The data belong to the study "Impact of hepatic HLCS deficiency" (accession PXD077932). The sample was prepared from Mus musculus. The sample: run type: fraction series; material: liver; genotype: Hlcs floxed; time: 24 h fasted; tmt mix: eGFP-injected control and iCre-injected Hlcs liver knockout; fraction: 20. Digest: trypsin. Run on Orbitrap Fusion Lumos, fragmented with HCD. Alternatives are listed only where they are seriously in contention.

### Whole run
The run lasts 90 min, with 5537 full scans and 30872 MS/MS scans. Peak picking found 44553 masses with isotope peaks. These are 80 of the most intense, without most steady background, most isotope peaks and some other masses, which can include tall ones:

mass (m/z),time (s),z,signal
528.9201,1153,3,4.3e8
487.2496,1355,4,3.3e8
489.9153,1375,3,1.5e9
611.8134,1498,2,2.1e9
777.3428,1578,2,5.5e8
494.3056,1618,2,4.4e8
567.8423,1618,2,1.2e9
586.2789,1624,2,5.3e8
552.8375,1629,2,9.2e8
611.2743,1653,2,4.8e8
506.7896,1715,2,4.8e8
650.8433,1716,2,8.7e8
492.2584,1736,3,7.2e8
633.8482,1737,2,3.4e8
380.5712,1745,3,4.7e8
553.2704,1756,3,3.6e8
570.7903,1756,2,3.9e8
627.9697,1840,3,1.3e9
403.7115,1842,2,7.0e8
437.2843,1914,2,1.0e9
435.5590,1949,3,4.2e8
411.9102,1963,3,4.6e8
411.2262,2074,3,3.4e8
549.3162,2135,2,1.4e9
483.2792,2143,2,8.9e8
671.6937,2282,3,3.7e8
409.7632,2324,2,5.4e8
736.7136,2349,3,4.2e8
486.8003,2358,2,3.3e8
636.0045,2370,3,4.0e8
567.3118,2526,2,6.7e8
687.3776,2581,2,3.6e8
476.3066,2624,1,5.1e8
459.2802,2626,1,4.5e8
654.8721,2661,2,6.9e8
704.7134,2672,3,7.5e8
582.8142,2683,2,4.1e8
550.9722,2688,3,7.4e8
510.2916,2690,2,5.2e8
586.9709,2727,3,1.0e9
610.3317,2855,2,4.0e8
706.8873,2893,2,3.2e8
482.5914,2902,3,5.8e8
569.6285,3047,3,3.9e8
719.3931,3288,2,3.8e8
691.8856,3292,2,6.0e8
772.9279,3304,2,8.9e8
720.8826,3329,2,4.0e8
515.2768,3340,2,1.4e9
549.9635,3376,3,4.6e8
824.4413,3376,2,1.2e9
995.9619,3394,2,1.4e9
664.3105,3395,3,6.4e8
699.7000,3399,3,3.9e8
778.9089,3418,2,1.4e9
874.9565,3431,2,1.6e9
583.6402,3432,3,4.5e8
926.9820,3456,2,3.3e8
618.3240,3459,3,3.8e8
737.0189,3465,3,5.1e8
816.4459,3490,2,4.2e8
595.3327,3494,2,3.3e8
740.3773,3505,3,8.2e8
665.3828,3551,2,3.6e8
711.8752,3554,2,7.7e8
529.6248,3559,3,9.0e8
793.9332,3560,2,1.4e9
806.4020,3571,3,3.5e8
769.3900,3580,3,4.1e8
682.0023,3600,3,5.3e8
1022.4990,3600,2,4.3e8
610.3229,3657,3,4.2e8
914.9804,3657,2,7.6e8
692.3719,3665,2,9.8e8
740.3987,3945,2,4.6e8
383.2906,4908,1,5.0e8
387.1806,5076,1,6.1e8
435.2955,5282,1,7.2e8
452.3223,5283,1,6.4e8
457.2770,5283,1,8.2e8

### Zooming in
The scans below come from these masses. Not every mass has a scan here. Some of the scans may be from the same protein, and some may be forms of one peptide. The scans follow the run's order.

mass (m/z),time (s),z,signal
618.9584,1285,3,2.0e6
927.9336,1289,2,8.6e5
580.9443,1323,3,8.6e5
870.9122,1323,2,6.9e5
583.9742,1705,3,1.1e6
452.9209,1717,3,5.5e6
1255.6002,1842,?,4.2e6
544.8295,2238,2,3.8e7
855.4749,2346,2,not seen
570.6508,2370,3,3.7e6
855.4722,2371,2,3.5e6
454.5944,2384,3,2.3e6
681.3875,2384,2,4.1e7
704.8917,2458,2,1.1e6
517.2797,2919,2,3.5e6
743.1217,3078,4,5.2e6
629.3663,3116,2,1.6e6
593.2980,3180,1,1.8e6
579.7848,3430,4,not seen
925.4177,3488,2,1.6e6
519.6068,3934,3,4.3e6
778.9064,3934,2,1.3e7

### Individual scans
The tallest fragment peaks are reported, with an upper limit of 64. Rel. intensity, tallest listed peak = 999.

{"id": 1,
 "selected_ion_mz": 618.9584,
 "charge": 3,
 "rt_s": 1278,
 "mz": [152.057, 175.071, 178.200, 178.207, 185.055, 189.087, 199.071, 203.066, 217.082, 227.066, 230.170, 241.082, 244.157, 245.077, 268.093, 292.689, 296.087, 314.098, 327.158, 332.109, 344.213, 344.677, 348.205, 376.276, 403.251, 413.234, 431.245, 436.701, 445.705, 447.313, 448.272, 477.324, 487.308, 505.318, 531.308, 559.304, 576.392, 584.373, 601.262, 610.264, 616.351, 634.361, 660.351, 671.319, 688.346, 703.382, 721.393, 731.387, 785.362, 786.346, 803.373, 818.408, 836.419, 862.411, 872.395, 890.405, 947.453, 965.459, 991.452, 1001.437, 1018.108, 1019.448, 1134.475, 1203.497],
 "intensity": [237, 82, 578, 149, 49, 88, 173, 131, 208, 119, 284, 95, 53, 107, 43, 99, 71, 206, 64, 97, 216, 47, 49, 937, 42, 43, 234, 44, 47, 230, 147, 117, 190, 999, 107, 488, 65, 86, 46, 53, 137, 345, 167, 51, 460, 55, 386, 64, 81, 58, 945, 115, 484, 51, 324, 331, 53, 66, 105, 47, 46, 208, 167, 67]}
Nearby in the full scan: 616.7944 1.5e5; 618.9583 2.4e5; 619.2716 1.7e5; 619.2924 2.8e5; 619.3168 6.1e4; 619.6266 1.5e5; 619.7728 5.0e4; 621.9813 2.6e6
Fragment matches: y1 +K(tmt) (376.276), y2 +E (505.318), y3 +E (634.361), y4 +S (721.393), y5 +D (836.419), y6 +E (965.459), b1 +(tmt)-N (344.213), b2 +S (431.245), b3 +Q (559.304), b4 +E (688.346), b5 +D (803.373), b6 +S (890.405), b7 +E (1019.448), b8 +D (1134.475), y2-H2O (487.308), y2-H2O++ (244.157), y3-H2O (616.351), y4-H2O (703.382), y5-H2O (818.408), y6-H2O (947.453), b2-H2O (413.234), b4-NH3 (671.319), b5-H2O (785.362), b5-NH3 (786.346), b6-H2O (872.395), b7-H2O (1001.437), b9-H2O (1203.497), a2 (403.251), a3 (531.308), a4 (660.351), a6 (862.411), a7 (991.452), internal DS-CO (175.071), internal DS-H2O (185.055), internal SE-CO (189.087), internal SE-H2O (199.071), internal DS (203.066), internal SE (217.082), internal ED-H2O (227.066), internal ED (245.077), internal EDS-H2O (314.098), internal EDS (332.109), cleaved tag (230.170)
Match: (tmt)-NSQEDSEDSEEK(tmt), almost certain
From: Nuclear ubiquitous casein and cyclin-dependent kinase substrate 1 (Nucks1, Q80XU3)

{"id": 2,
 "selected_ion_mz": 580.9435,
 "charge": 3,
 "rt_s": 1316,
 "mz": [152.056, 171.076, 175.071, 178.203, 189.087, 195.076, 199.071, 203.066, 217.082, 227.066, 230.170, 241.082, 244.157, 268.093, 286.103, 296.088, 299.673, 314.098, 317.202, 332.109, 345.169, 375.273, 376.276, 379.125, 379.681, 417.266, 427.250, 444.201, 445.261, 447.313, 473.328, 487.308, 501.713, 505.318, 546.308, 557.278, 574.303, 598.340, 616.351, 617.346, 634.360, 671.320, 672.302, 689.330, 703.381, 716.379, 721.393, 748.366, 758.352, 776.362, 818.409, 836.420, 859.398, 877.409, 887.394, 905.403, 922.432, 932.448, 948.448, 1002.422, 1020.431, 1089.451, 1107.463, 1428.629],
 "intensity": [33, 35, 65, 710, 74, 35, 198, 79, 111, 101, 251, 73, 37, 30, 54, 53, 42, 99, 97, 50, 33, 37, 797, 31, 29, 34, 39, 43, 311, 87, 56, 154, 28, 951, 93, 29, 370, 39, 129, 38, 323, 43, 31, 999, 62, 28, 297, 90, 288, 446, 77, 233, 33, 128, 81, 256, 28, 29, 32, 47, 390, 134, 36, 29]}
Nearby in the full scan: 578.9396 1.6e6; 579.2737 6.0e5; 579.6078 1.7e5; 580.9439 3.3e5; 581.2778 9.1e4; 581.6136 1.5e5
Against scan 1, the neutral mass is about 114.04 Da lighter. Shared peaks include scan 1's y1, y2, y3, y4 and y5. Moved by the same mass: scan 1's b2 to 317.202 (b1 here), b3 to 445.261 (b2 here), b4 to 574.303 (b3 here), b5 to 689.330 (b4 here), b6 to 776.362 (b5 here).
Fragment matches: y1 +K(tmt) (376.276), y2 +E (505.318), y3 +E (634.360), y4 +S (721.393), y5 +D (836.420), b1 +(tmt)-S (317.202), b2 +Q (445.261), b3 +E (574.303), b4 +D (689.330), b5 +S (776.362), b6 +E (905.403), b7 +D (1020.431), b8 +S (1107.463), y2-H2O (487.308), y2-H2O++ (244.157), y3-H2O (616.351), y4-H2O (703.381), y5-H2O (818.409), b2-H2O (427.250), b3-NH3 (557.278), b4-H2O (671.320), b4-NH3 (672.302), b5-H2O (758.352), b6-H2O (887.394), b7-H2O (1002.422), b8-H2O (1089.451), a2 (417.266), a3 (546.308), a5 (748.366), a6 (877.409), internal DS-CO (175.071), internal SE-CO (189.087), internal SE-H2O (199.071), internal DS (203.066), internal SE (217.082), internal EDS-H2O (314.098), internal EDS (332.109), cleaved tag (230.170)
Match: (tmt)-SQEDSEDSEEK(tmt), almost certain
From: Nuclear ubiquitous casein and cyclin-dependent kinase substrate 1 (Nucks1, Q80XU3)

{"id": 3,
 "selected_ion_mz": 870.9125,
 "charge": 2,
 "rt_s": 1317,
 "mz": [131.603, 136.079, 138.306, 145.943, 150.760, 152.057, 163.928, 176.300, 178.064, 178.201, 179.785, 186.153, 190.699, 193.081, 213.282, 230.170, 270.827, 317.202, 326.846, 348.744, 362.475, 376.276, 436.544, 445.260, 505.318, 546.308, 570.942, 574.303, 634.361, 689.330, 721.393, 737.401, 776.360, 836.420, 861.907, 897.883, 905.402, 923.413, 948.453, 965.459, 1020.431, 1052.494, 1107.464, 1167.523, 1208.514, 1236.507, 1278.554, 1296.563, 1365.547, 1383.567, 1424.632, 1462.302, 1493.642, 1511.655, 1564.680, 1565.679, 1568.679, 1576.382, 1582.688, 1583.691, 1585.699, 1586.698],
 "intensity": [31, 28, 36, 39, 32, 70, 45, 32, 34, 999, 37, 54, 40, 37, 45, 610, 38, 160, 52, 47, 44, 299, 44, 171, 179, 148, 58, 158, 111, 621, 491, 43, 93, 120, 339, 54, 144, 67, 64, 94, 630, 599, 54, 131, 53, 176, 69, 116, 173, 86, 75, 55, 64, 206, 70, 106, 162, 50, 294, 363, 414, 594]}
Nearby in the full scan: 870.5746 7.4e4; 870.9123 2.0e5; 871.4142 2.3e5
Same neutral mass as scan 2, in a different charge state and at about the same time. Shared peaks include scan 2's b6, b7, b8, y1, y2, y3, y4 and y5.
Fragment matches: y1 +K(tmt) (376.276), y2 +E (505.318), y3 +E (634.361), y4 +S (721.393), y5 +D (836.420), y6 +E (965.459), y7 +S (1052.494), y8 +D (1167.523), y9 +E (1296.563), y10 +Q (1424.632), b1 +(tmt)-S (317.202), b2 +Q (445.260), b3 +E (574.303), b4 +D (689.330), b5 +S (776.360), b6 +E (905.402), b7 +D (1020.431), b8 +S (1107.464), b9 +E (1236.507), b10 +E (1365.547), y9-H2O (1278.554), a3 (546.308), a9 (1208.514), precursor-H2O++ (861.907), cleaved tag (230.170)
Match: (tmt)-SQEDSEDSEEK(tmt), almost certain
From: Nuclear ubiquitous casein and cyclin-dependent kinase substrate 1 (Nucks1, Q80XU3)

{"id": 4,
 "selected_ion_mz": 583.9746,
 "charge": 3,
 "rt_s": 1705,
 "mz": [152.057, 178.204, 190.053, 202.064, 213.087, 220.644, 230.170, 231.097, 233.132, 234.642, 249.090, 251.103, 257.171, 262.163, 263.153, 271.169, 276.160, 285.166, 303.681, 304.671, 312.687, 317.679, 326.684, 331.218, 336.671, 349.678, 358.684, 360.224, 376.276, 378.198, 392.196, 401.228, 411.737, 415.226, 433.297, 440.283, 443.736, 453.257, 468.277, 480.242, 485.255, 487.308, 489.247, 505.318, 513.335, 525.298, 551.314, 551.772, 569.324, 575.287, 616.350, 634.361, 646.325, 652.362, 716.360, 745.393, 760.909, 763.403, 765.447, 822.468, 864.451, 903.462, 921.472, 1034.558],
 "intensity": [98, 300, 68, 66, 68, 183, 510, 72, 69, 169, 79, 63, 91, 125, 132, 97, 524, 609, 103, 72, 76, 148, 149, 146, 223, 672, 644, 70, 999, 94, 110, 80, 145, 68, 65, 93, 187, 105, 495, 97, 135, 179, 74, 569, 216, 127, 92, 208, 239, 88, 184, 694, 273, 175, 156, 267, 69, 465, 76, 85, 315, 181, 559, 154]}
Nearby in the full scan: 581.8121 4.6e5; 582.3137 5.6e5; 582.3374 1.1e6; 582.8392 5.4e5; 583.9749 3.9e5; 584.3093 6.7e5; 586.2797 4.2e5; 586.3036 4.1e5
Fragment matches: y1 +K(tmt) (376.276), y2 +E (505.318), y3 +E (634.361), y4 +E (763.403), y5 +T (864.451), y6 +G (921.472), y7 +L (1034.558), b1 +(tmt)-T (331.218), b2 +H (468.277), b2++ (234.642), b3 +T (569.324), b3++ (285.166), b4 +M(ox) (716.360), b4++ (358.684), b5++ +L (415.226), b6++ +G (443.736), y2-H2O (487.308), y3-H2O (616.350), y4-H2O (745.393), y6-H2O (903.462), b3-H2O (551.314), b3-H2O++ (276.160), b4-CH4SO (652.362), b4-H2O++ (349.678), b5-CH4SO (765.447), b6-CH4SO (822.468), b7-H2O++ (485.255), a2 (440.283), internal TE-H2O (213.087), internal TE (231.097), internal TM(ox) (249.090), cleaved tag (230.170)
Match: (tmt)-THTM(ox)LGTEEEK(tmt), almost certain
From: WASH complex subunit 1 (Washc1, Q8VDD8)

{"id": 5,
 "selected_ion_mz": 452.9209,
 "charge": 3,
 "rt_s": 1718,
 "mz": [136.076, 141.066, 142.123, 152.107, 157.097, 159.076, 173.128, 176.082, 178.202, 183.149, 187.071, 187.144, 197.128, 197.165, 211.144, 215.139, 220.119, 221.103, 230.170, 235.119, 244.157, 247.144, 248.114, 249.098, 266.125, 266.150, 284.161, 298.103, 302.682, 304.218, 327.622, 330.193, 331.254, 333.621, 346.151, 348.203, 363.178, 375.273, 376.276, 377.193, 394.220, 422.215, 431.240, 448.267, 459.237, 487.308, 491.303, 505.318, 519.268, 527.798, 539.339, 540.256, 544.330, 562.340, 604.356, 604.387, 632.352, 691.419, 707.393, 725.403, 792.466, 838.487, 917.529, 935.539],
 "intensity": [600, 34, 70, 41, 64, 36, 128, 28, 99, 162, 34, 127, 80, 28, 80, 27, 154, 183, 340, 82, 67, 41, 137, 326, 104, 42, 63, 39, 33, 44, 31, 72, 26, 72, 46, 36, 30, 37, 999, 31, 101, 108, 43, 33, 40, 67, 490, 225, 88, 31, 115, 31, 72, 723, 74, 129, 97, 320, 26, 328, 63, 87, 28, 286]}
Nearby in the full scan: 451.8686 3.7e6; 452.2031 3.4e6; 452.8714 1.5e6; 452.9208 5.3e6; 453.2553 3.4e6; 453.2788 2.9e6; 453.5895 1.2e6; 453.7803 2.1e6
Fragment matches: y1 +K(tmt) (376.276), y2 +E (505.318), y3 +G (562.340), y4 +Y (725.403), y5 +L (838.487), y6 +P (935.539), b2 +GV (157.097), b4 +QH (422.215), b5 +P (519.268), b6 +L (632.352), y2-H2O (487.308), y2-H2O++ (244.157), y3-H2O (544.330), y4-H2O (707.393), y6-H2O (917.529), y7-H2O++ (527.798), a4 (394.220), a6 (604.356), internal GE-CO (159.076), internal PL-CO (183.149), internal GE (187.071), internal PL (211.144), internal HP (235.119), internal QH (266.125), internal HPL (348.203), internal QHP (363.178), immonium Y (136.076), cleaved tag (230.170)
Match: GVQHPLYGEK(tmt), almost certain
From: Solute carrier organic anion transporter family member 1A1 (Slco1a1, Q9QXZ6)

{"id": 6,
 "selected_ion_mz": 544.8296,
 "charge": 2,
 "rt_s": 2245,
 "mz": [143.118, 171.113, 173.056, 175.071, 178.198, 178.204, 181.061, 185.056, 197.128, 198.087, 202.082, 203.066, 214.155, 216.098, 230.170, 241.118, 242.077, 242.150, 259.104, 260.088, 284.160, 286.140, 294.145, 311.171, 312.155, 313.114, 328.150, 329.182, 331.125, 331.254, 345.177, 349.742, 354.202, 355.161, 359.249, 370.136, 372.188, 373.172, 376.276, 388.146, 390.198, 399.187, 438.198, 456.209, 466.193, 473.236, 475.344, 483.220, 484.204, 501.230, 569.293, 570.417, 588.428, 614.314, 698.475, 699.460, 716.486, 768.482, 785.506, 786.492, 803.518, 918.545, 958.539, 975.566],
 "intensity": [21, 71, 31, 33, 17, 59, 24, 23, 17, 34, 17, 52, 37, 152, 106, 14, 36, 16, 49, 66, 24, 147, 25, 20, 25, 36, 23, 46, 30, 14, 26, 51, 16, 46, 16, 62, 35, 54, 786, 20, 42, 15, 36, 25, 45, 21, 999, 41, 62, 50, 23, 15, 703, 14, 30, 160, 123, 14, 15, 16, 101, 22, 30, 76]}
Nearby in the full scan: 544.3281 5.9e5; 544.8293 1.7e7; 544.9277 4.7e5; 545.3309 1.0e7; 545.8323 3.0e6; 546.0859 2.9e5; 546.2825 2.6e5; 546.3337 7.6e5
Fragment matches: y1 +K(tmt) (376.276), y2 +V (475.344), y3 +L (588.428), y4 +Q (716.486), y5 +S (803.518), y6 +D (918.545), y7 +G (975.566), b2 +LG (171.113), b3 +D (286.140), b4 +S (373.172), b5 +Q (501.230), b6 +L (614.314), y1-NH3 (359.249), y3-H2O (570.417), y4-H2O (698.475), y4-NH3 (699.460), y5-H2O (785.506), y5-NH3 (786.492), y7-NH3 (958.539), b4-H2O (355.161), b5-H2O (483.220), b5-NH3 (484.204), a2 (143.118), a4 (345.177), a5 (473.236), internal GD (173.056), internal DS-CO (175.071), internal DS-H2O (185.056), internal SQ-H2O (198.087), internal DS (203.066), internal QL-CO (214.155), internal SQ (216.098), internal GDS-H2O (242.077), internal QL (242.150), internal GDS (260.088), internal SQL-H2O (311.171), internal DSQ-H2O (313.114), internal SQL (329.182), internal DSQ (331.125), internal GDSQ (388.146), cleaved tag (230.170)
Match: LGDSQLVK(tmt), almost certain
From: DNA damage-binding protein 1 (Ddb1, Q3U1J4)

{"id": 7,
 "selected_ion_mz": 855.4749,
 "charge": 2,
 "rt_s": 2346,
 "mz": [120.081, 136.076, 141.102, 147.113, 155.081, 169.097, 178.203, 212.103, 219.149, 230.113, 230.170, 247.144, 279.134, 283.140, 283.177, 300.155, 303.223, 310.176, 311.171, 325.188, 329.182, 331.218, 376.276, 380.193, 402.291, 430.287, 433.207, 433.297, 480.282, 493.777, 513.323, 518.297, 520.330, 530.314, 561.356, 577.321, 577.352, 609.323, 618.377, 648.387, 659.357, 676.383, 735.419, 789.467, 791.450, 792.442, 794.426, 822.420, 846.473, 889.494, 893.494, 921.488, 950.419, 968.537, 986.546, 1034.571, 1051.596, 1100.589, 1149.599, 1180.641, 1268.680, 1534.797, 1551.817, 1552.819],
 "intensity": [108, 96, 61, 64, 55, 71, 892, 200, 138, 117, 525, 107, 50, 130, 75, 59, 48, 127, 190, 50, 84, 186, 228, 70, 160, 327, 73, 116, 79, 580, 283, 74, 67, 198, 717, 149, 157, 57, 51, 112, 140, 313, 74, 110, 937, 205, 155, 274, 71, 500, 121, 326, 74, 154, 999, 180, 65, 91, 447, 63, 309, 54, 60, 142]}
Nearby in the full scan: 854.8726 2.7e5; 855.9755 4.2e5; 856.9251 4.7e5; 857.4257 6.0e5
Fragment matches: y1 +K(tmt) (376.276), y2 +G (433.297), y3 +S (520.330), y4 +G (577.352), y5 +A (648.387), y6 +S (735.419), y7 +G (792.442), y8 +P (889.494), y9 +P (986.546), y9++ (493.777), y10 +N (1100.589), y12 +PA (1268.680), y15++ +TVL (791.450), b3 +GAT (230.113), b4 +V (329.182), y9-H2O (968.537), b3-H2O (212.103), b4-H2O (311.171), precursor-H2O++ (846.473), internal PA-CO (141.102), internal PG (155.081), internal PA (169.097), internal PAN (283.140), internal PANP (380.193), cleaved tag (230.170)
Match: GATVLPANPPGSAGSGK(tmt), almost certain
From: Oxysterol-binding protein 1 (Osbp, Q3B7Z2)

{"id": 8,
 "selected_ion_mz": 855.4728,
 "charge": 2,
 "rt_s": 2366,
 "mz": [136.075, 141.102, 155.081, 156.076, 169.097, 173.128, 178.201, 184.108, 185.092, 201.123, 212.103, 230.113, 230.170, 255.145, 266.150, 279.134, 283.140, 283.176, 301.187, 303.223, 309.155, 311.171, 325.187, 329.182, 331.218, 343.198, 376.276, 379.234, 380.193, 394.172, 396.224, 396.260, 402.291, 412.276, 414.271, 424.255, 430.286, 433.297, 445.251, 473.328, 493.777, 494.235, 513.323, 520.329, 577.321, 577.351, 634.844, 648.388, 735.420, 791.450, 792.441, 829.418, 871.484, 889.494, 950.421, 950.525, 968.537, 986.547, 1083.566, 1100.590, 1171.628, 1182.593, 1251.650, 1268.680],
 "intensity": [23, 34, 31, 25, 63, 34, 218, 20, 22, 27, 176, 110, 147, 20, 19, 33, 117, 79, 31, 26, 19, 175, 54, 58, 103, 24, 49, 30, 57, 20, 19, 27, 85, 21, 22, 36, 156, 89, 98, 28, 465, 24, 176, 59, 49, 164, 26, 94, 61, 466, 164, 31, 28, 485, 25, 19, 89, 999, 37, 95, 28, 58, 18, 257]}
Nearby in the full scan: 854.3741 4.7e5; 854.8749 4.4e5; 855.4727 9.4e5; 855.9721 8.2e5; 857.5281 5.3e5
The same precursor as scan 7 and at about the same time. Recurring here: scan 7's y6, y7, y8, y9, y9++, y10, y12 and y15++.
Fragment matches: y1 +K(tmt) (376.276), y2 +G (433.297), y3 +S (520.329), y4 +G (577.351), y5 +A (648.388), y6 +S (735.420), y7 +G (792.441), y8 +P (889.494), y8++ (445.251), y9 +P (986.547), y9++ (493.777), y10 +N (1100.590), y11 +A (1171.628), y12 +P (1268.680), y12++ (634.844), y15++ +TVL (791.450), b3 +GAT (230.113), b4 +V (329.182), y8-H2O (871.484), y9-H2O (968.537), y10-NH3 (1083.566), y12-NH3 (1251.650), b3-H2O (212.103), b4-H2O (311.171), b5-H2O (424.255), a4 (301.187), internal PA-CO (141.102), internal PG (155.081), internal PA (169.097), internal TV-CO (173.128), internal TV (201.123), internal PAN (283.140), internal NPP (309.155), internal PANP (380.193), internal LPAN (396.224), cleaved tag (230.170)
Match: GATVLPANPPGSAGSGK(tmt), almost certain
From: Oxysterol-binding protein 1 (Osbp, Q3B7Z2)

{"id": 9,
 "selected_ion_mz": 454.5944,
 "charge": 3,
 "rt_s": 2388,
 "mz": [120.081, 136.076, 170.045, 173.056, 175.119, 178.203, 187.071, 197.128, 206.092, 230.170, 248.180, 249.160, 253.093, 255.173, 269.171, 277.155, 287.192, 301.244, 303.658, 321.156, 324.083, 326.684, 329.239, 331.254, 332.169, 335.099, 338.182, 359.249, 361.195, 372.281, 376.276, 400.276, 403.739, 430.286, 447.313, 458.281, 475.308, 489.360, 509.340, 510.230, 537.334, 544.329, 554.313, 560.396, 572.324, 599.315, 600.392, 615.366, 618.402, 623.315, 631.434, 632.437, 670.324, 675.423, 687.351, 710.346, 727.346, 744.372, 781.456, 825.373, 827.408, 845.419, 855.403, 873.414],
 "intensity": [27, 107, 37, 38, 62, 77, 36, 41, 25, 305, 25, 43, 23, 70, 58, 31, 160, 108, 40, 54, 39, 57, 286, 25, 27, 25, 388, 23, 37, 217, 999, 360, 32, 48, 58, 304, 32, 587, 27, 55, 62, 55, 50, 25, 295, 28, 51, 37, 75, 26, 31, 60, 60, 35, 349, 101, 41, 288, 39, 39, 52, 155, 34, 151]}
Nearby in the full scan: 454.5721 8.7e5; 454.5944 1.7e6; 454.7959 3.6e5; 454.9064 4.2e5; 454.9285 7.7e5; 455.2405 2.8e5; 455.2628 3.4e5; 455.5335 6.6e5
Fragment matches: y1 +K(tmt) (376.276), y2 +L (489.360), y3 +E (618.402), y4 +G (675.423), b1 +(tmt)-V (329.239), b2 +E (458.281), b3 +N (572.324), b4 +D (687.351), b5 +G (744.372), b6 +E (873.414), y1-NH3 (359.249), y3-H2O (600.392), b3-H2O (554.313), b4-NH3 (670.324), b5-NH3 (727.346), b6-H2O (855.403), a1 (301.244), a2 (430.286), a3 (544.329), a6 (845.419), internal DG (173.056), internal GE (187.071), cleaved tag (230.170)
Match: (tmt)-VENDGELK(tmt), almost certain
From: Solute carrier organic anion transporter family member 1A1 (Slco1a1, Q9QXZ6) (or a close relative)

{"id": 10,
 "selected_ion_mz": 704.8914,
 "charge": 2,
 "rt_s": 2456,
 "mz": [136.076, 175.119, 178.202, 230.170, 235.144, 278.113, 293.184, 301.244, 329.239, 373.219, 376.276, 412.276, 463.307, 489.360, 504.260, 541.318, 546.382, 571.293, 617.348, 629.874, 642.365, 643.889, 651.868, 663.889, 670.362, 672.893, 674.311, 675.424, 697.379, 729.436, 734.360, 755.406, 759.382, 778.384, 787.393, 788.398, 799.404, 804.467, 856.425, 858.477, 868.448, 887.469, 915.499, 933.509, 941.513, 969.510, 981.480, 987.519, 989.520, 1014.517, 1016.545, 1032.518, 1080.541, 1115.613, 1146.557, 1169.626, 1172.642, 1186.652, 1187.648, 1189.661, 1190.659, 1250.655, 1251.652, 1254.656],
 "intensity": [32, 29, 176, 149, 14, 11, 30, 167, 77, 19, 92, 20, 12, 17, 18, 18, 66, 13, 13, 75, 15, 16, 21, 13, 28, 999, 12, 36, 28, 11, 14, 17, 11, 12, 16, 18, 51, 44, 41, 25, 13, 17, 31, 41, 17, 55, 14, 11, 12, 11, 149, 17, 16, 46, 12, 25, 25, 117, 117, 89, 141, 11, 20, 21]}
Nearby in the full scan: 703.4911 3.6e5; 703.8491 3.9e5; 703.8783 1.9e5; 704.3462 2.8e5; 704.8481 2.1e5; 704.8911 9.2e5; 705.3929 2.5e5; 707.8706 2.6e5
Fragment matches: y1 +K(tmt) (376.276), y2 +L (489.360), y3 +G (546.382), y4 +E (675.424), y5 +E (804.467), y6 +E (933.509), y7 +M(ox) (1080.541), b1 +(tmt)-V (329.239), b4 +M(ox)EE (734.360), y6-H2O (915.499), y7-CH4SO (1016.545), b2-CH4SO (412.276), b3-CH4SO (541.318), b4-CH4SO (670.362), b5-CH4SO (799.404), b6-CH4SO (856.425), b7-CH4SO (969.510), a1 (301.244), precursor-CH4SO++ (672.893), cleaved tag (230.170)
Match: (tmt)-VM(ox)EEEGLK(tmt), almost certain
From: Serine/threonine-protein kinase 38 (Stk38, Q91VJ4)

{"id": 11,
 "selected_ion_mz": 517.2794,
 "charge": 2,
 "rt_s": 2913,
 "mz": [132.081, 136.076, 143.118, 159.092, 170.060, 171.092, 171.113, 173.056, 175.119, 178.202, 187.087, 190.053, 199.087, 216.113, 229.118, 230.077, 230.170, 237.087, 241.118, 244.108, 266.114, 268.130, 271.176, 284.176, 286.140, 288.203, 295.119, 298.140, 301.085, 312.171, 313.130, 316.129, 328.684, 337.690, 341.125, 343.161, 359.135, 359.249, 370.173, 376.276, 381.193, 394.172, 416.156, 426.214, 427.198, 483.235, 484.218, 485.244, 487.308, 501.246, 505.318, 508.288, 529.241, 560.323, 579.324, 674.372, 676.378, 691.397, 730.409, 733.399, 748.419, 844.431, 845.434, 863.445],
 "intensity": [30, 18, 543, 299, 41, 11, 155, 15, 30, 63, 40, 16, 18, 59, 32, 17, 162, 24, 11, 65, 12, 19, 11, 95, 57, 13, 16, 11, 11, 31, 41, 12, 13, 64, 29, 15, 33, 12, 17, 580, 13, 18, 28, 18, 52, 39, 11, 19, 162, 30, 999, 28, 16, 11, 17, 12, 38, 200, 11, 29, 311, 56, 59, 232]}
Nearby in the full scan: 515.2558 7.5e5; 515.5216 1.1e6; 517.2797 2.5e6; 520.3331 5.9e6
Fragment matches: y1 +K(tmt) (376.276), y2 +E (505.318), y3 +W (691.397), y4 +G (748.419), y5 +D (863.445), b2 +GL (171.113), b3 +D (286.140), b4 +G (343.161), b5 +W (529.241), y1-NH3 (359.249), y2-H2O (487.308), y3-NH3 (674.372), y4-H2O (730.409), y5-H2O (845.434), b3-H2O (268.130), a2 (143.118), a5 (501.246), internal DG (173.056), internal GW-CO (216.113), internal LD (229.118), internal GW (244.108), internal WE (316.129), internal DGW (359.135), immonium W (159.092), cleaved tag (230.170)
Match: GLDGWEK(tmt), highly likely
From: Adenylosuccinate synthetase isozyme 2 (Adss2, P46664)

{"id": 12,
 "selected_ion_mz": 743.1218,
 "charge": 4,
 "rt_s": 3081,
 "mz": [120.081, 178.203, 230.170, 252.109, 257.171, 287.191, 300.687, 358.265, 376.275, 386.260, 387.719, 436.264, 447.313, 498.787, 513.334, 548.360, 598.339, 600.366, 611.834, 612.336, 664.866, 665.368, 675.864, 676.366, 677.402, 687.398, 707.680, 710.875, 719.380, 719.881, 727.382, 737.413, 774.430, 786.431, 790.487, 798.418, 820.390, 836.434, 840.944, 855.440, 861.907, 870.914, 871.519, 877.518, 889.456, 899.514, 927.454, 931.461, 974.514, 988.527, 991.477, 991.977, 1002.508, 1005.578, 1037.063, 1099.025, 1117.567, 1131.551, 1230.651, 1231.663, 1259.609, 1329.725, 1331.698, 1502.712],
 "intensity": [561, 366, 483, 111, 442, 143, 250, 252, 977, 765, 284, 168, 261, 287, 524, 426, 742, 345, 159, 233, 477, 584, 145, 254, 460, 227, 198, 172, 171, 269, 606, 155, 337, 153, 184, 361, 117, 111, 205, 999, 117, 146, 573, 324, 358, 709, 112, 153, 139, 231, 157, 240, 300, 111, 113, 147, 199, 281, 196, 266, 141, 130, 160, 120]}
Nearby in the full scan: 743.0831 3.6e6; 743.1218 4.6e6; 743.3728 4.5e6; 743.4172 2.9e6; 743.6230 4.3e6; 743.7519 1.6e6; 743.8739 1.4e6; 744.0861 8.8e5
Fragment matches: y1 +K(tmt) (376.275), y2 +H (513.334), y2++ (257.171), y3 +S (600.366), y3++ (300.687), y4 +S (687.398), y5 +S (774.430), y5++ (387.719), y6 +D (889.456), y7 +V (988.527), y8 +E (1117.567), y9 +L (1230.651), y10 +T (1331.698), b1 +(tmt)-G (287.191), b2 +V (386.260), b4 +PD (598.339), b5 +E (727.382), b6 +A (798.418), b7 +G (855.440), b8 +F (1002.508), b9 +E (1131.551), b10 +Q (1259.609), b16++ (991.477), b14-NH3++ (861.907), a2 (358.265), a8 (974.514), internal NH (252.109), immonium F (120.081), cleaved tag (230.170), b16++ isotope (991.977), y9 isotope (1231.663)
Match: (tmt)-GVPDEAGFEQQNHTLEVDSSSHK(tmt), almost certain
From: Caspase-8 (Casp8, O89110)
Likely also present: (tmt)-DREVGIPPEQSLETAK(tmt) (3+), giving y2 (447.313), y3 (548.360), y4 (677.402), b5 (786.431), y5 (790.487), y6 (877.518), b6 (899.514), y7 (1005.578)

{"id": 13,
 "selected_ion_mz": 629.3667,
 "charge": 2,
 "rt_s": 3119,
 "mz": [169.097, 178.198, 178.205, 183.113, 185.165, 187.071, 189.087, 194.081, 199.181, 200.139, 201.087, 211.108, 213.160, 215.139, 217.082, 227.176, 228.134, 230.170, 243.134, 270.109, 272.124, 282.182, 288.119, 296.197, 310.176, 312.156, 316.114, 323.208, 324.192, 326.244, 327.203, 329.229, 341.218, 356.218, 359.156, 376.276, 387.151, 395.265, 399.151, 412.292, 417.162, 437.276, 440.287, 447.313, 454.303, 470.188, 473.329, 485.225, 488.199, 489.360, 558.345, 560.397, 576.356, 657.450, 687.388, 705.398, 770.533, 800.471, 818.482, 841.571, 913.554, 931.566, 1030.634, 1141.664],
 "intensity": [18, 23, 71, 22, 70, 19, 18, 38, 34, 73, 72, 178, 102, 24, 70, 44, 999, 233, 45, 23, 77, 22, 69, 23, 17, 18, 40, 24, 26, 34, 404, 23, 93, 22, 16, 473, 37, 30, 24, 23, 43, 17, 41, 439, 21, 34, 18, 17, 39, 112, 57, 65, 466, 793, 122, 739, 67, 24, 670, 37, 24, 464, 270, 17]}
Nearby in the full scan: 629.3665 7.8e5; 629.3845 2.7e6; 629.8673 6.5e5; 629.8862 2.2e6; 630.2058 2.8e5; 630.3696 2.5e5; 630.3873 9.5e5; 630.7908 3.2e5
Fragment matches: y1 +K(tmt) (376.276), y2 +L (489.360), y3 +A (560.397), y4 +P (657.450), y5 +L (770.533), y6 +A (841.571), b2 +TD (217.082), b3 +A (288.119), b4 +E (417.162), b5 +A (488.199), b3-H2O (270.109), b4-H2O (399.151), b5-H2O (470.188), a2 (189.087), internal AEA (272.124), internal ALP (282.182), internal DAE (316.114), internal DAEA (387.151), internal LPAL (395.265), cleaved tag (230.170)
Match: TDAEALPALK(tmt), almost certain
From: Bifunctional 3'-phosphoadenosine 5'-phosphosulfate synthase 1 (Papss1, Q60967)

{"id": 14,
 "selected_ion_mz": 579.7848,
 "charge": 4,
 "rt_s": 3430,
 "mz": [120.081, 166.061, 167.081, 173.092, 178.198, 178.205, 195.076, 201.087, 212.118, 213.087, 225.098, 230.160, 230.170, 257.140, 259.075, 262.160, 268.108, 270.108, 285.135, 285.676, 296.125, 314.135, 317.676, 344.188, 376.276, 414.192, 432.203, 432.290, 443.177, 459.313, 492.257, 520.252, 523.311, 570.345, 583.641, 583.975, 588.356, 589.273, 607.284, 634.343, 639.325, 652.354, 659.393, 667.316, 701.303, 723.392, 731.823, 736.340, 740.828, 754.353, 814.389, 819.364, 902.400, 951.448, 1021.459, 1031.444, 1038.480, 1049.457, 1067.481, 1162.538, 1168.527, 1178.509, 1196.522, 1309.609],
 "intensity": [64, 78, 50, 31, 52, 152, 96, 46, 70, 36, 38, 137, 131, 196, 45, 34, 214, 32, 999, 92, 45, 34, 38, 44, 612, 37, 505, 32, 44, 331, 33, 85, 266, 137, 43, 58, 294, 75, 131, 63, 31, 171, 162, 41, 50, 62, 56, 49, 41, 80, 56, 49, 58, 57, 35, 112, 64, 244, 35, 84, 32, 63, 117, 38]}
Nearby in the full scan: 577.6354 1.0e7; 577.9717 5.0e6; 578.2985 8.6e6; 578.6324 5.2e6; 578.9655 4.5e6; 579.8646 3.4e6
Fragment matches: y1 +K(tmt) (376.276), y2 +M(ox) (523.311), y2++ (262.160), y3 +E (652.354), y4 +A (723.392), b2 +FH (285.135), b3 +F (432.203), b6 +PGD (701.303), b7 +I (814.389), b8 +H (951.448), b9 +S (1038.480), b13++ (740.828), y2-CH4SO (459.313), y2-CH4SO++ (230.160), y3-CH4SO (588.356), y3-H2O (634.343), y3-H2O++ (317.676), y4-CH4SO (659.393), b3-H2O (414.192), b13-H2O++ (731.823), a2 (257.140), internal AE-CO (173.092), internal AE (201.087), internal PD (213.087), internal HS (225.098), internal PGD (270.108), internal PDT-H2O (296.125), internal PDT (314.135), internal PDTE (443.177), internal PGDIH (520.252), internal PGDIHS (607.284), immonium F (120.081), cleaved tag (230.170)
Match: FHFPGDIHSPDTELAEM(ox)K(tmt), almost certain
From: Solute carrier organic anion transporter family member 1A1 (Slco1a1, Q9QXZ6)

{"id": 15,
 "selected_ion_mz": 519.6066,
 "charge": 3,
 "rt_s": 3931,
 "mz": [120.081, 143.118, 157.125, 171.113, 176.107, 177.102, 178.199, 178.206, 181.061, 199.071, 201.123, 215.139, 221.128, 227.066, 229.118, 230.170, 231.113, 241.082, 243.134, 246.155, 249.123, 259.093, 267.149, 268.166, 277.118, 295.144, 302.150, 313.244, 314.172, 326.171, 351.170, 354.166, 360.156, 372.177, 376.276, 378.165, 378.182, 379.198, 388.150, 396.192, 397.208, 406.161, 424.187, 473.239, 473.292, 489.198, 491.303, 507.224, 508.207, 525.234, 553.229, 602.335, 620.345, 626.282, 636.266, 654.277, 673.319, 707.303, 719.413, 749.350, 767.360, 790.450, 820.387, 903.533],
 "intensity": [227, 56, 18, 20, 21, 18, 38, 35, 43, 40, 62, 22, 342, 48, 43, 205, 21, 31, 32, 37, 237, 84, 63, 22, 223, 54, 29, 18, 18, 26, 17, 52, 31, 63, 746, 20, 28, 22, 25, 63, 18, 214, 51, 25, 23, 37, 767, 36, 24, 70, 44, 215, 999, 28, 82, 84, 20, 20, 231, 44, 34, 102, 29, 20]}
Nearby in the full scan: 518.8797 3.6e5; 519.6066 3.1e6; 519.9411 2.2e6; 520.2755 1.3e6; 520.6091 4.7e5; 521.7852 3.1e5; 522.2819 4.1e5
Fragment matches: y1 +K(tmt) (376.276), y2 +D (491.303), y2++ (246.155), y3 +E (620.345), y4 +V (719.413), y5 +A (790.450), y6 +L (903.533), b2 +TF (249.123), b3 +F (396.192), b4 +E (525.234), b5 +E (654.277), b6 +L (767.360), y2-H2O (473.292), y3-H2O (602.335), b2-H2O (231.113), b3-H2O (378.182), b4-H2O (507.224), b5-H2O (636.266), b6-H2O (749.350), b7-H2O (820.387), a2 (221.128), a5 (626.282), internal AV-CO (143.118), internal AV (171.113), internal VE-CO (201.123), internal EL-CO (215.139), internal VE (229.118), internal EE-H2O (241.082), internal EL (243.134), internal EE (259.093), internal FF-CO (267.149), internal FE (277.118), internal FF (295.144), internal ELA (314.172), internal EEL-H2O (354.166), internal EEL (372.177), internal FEE-H2O (388.150), internal FEE (406.161), internal FFE (424.187), internal FFEE (553.229), immonium F (120.081), cleaved tag (230.170)
Match: TFFEELAVEDK(tmt), almost certain
From: ATP-binding cassette sub-family F member 1 (Abcf1, Q6P542)

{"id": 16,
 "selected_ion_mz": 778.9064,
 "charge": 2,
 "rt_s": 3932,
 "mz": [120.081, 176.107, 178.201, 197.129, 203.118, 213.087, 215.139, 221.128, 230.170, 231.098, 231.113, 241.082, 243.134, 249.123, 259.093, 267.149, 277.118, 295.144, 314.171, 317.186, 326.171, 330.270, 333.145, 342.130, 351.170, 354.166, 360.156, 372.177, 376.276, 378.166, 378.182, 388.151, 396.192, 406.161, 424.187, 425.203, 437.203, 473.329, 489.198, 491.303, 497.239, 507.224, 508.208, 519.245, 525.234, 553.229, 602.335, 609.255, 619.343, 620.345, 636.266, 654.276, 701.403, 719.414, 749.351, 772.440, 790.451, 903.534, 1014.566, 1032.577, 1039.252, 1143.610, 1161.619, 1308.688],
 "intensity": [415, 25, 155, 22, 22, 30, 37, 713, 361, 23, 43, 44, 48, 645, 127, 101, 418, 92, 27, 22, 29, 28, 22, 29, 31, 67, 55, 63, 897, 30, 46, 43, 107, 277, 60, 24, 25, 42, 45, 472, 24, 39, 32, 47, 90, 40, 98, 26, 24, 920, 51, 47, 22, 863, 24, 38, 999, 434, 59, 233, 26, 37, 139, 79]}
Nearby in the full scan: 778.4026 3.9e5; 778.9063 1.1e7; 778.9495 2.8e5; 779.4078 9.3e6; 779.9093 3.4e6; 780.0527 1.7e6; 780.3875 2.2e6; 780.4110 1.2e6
Same neutral mass as scan 15, in a different charge state and at about the same time. Recurring here: that scan's b4, b5, y1, y2, y3, y4, y5 and y6.
Fragment matches: y1 +K(tmt) (376.276), y2 +D (491.303), y3 +E (620.345), y4 +V (719.414), y5 +A (790.451), y6 +L (903.534), y7 +E (1032.577), y8 +E (1161.619), y9 +F (1308.688), b2 +TF (249.123), b3 +F (396.192), b4 +E (525.234), b5 +E (654.276), y3-H2O (602.335), y4-H2O (701.403), y5-H2O (772.440), y7-H2O (1014.566), y8-H2O (1143.610), b2-H2O (231.113), b3-H2O (378.182), b4-H2O (507.224), b5-H2O (636.266), b6-H2O (749.351), a2 (221.128), a4 (497.239), internal EL-CO (215.139), internal EE-CO (231.098), internal EE-H2O (241.082), internal EL (243.134), internal EE (259.093), internal FF-CO (267.149), internal FE (277.118), internal FF (295.144), internal ELA (314.171), internal EEL-H2O (354.166), internal EEL (372.177), internal FEE-H2O (388.151), internal FEE (406.161), internal FFE (424.187), internal FEEL (519.245), internal FFEE (553.229), immonium F (120.081), cleaved tag (230.170)
Match: TFFEELAVEDK(tmt), almost certain
From: ATP-binding cassette sub-family F member 1 (Abcf1, Q6P542)

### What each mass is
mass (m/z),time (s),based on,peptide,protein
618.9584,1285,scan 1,(tmt)-NSQEDSEDSEEK(tmt),Nucks1
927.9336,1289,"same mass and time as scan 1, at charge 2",(tmt)-NSQEDSEDSEEK(tmt),Nucks1
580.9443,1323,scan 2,(tmt)-SQEDSEDSEEK(tmt),Nucks1
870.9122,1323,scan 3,(tmt)-SQEDSEDSEEK(tmt),Nucks1
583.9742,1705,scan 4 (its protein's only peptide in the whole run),(tmt)-THTM(ox)LGTEEEK(tmt),Washc1 (rests on one peptide)
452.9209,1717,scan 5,GVQHPLYGEK(tmt),Slco1a1
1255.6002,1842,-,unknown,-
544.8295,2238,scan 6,LGDSQLVK(tmt),Ddb1
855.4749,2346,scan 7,GATVLPANPPGSAGSGK(tmt),Osbp
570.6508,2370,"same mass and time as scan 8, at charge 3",GATVLPANPPGSAGSGK(tmt),Osbp
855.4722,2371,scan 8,GATVLPANPPGSAGSGK(tmt),Osbp
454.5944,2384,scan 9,(tmt)-VENDGELK(tmt),Slco1a1 (or a close relative)
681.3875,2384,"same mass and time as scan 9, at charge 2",(tmt)-VENDGELK(tmt),Slco1a1 (or a close relative)
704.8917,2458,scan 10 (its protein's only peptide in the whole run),(tmt)-VM(ox)EEEGLK(tmt),Stk38 (rests on one peptide)
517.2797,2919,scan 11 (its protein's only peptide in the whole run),GLDGWEK(tmt),Adss2 (rests on one peptide)
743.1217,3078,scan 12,(tmt)-GVPDEAGFEQQNHTLEVDSSSHK(tmt),Casp8
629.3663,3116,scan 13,TDAEALPALK(tmt),Papss1
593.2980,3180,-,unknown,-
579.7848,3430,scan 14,FHFPGDIHSPDTELAEM(ox)K(tmt),Slco1a1
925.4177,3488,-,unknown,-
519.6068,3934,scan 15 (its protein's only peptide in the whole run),TFFEELAVEDK(tmt),Abcf1 (rests on one peptide)
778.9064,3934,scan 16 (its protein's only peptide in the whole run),TFFEELAVEDK(tmt),Abcf1 (rests on one peptide)

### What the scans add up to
- Scans 1, 2 and 3: 2 peptides of Nuclear ubiquitous casein and cyclin-dependent kinase substrate 1 (Nucks1, Q80XU3). These scans cover residues 53-64 of its 234 residues.
- Scans 5, 9 and 14: 3 peptides of Solute carrier organic anion transporter family member 1A1 (Slco1a1, Q9QXZ6). These scans cover residues 424-433, 626-643 and 660-667 of its 670 residues. 1 of the peptides could also come from a close relative.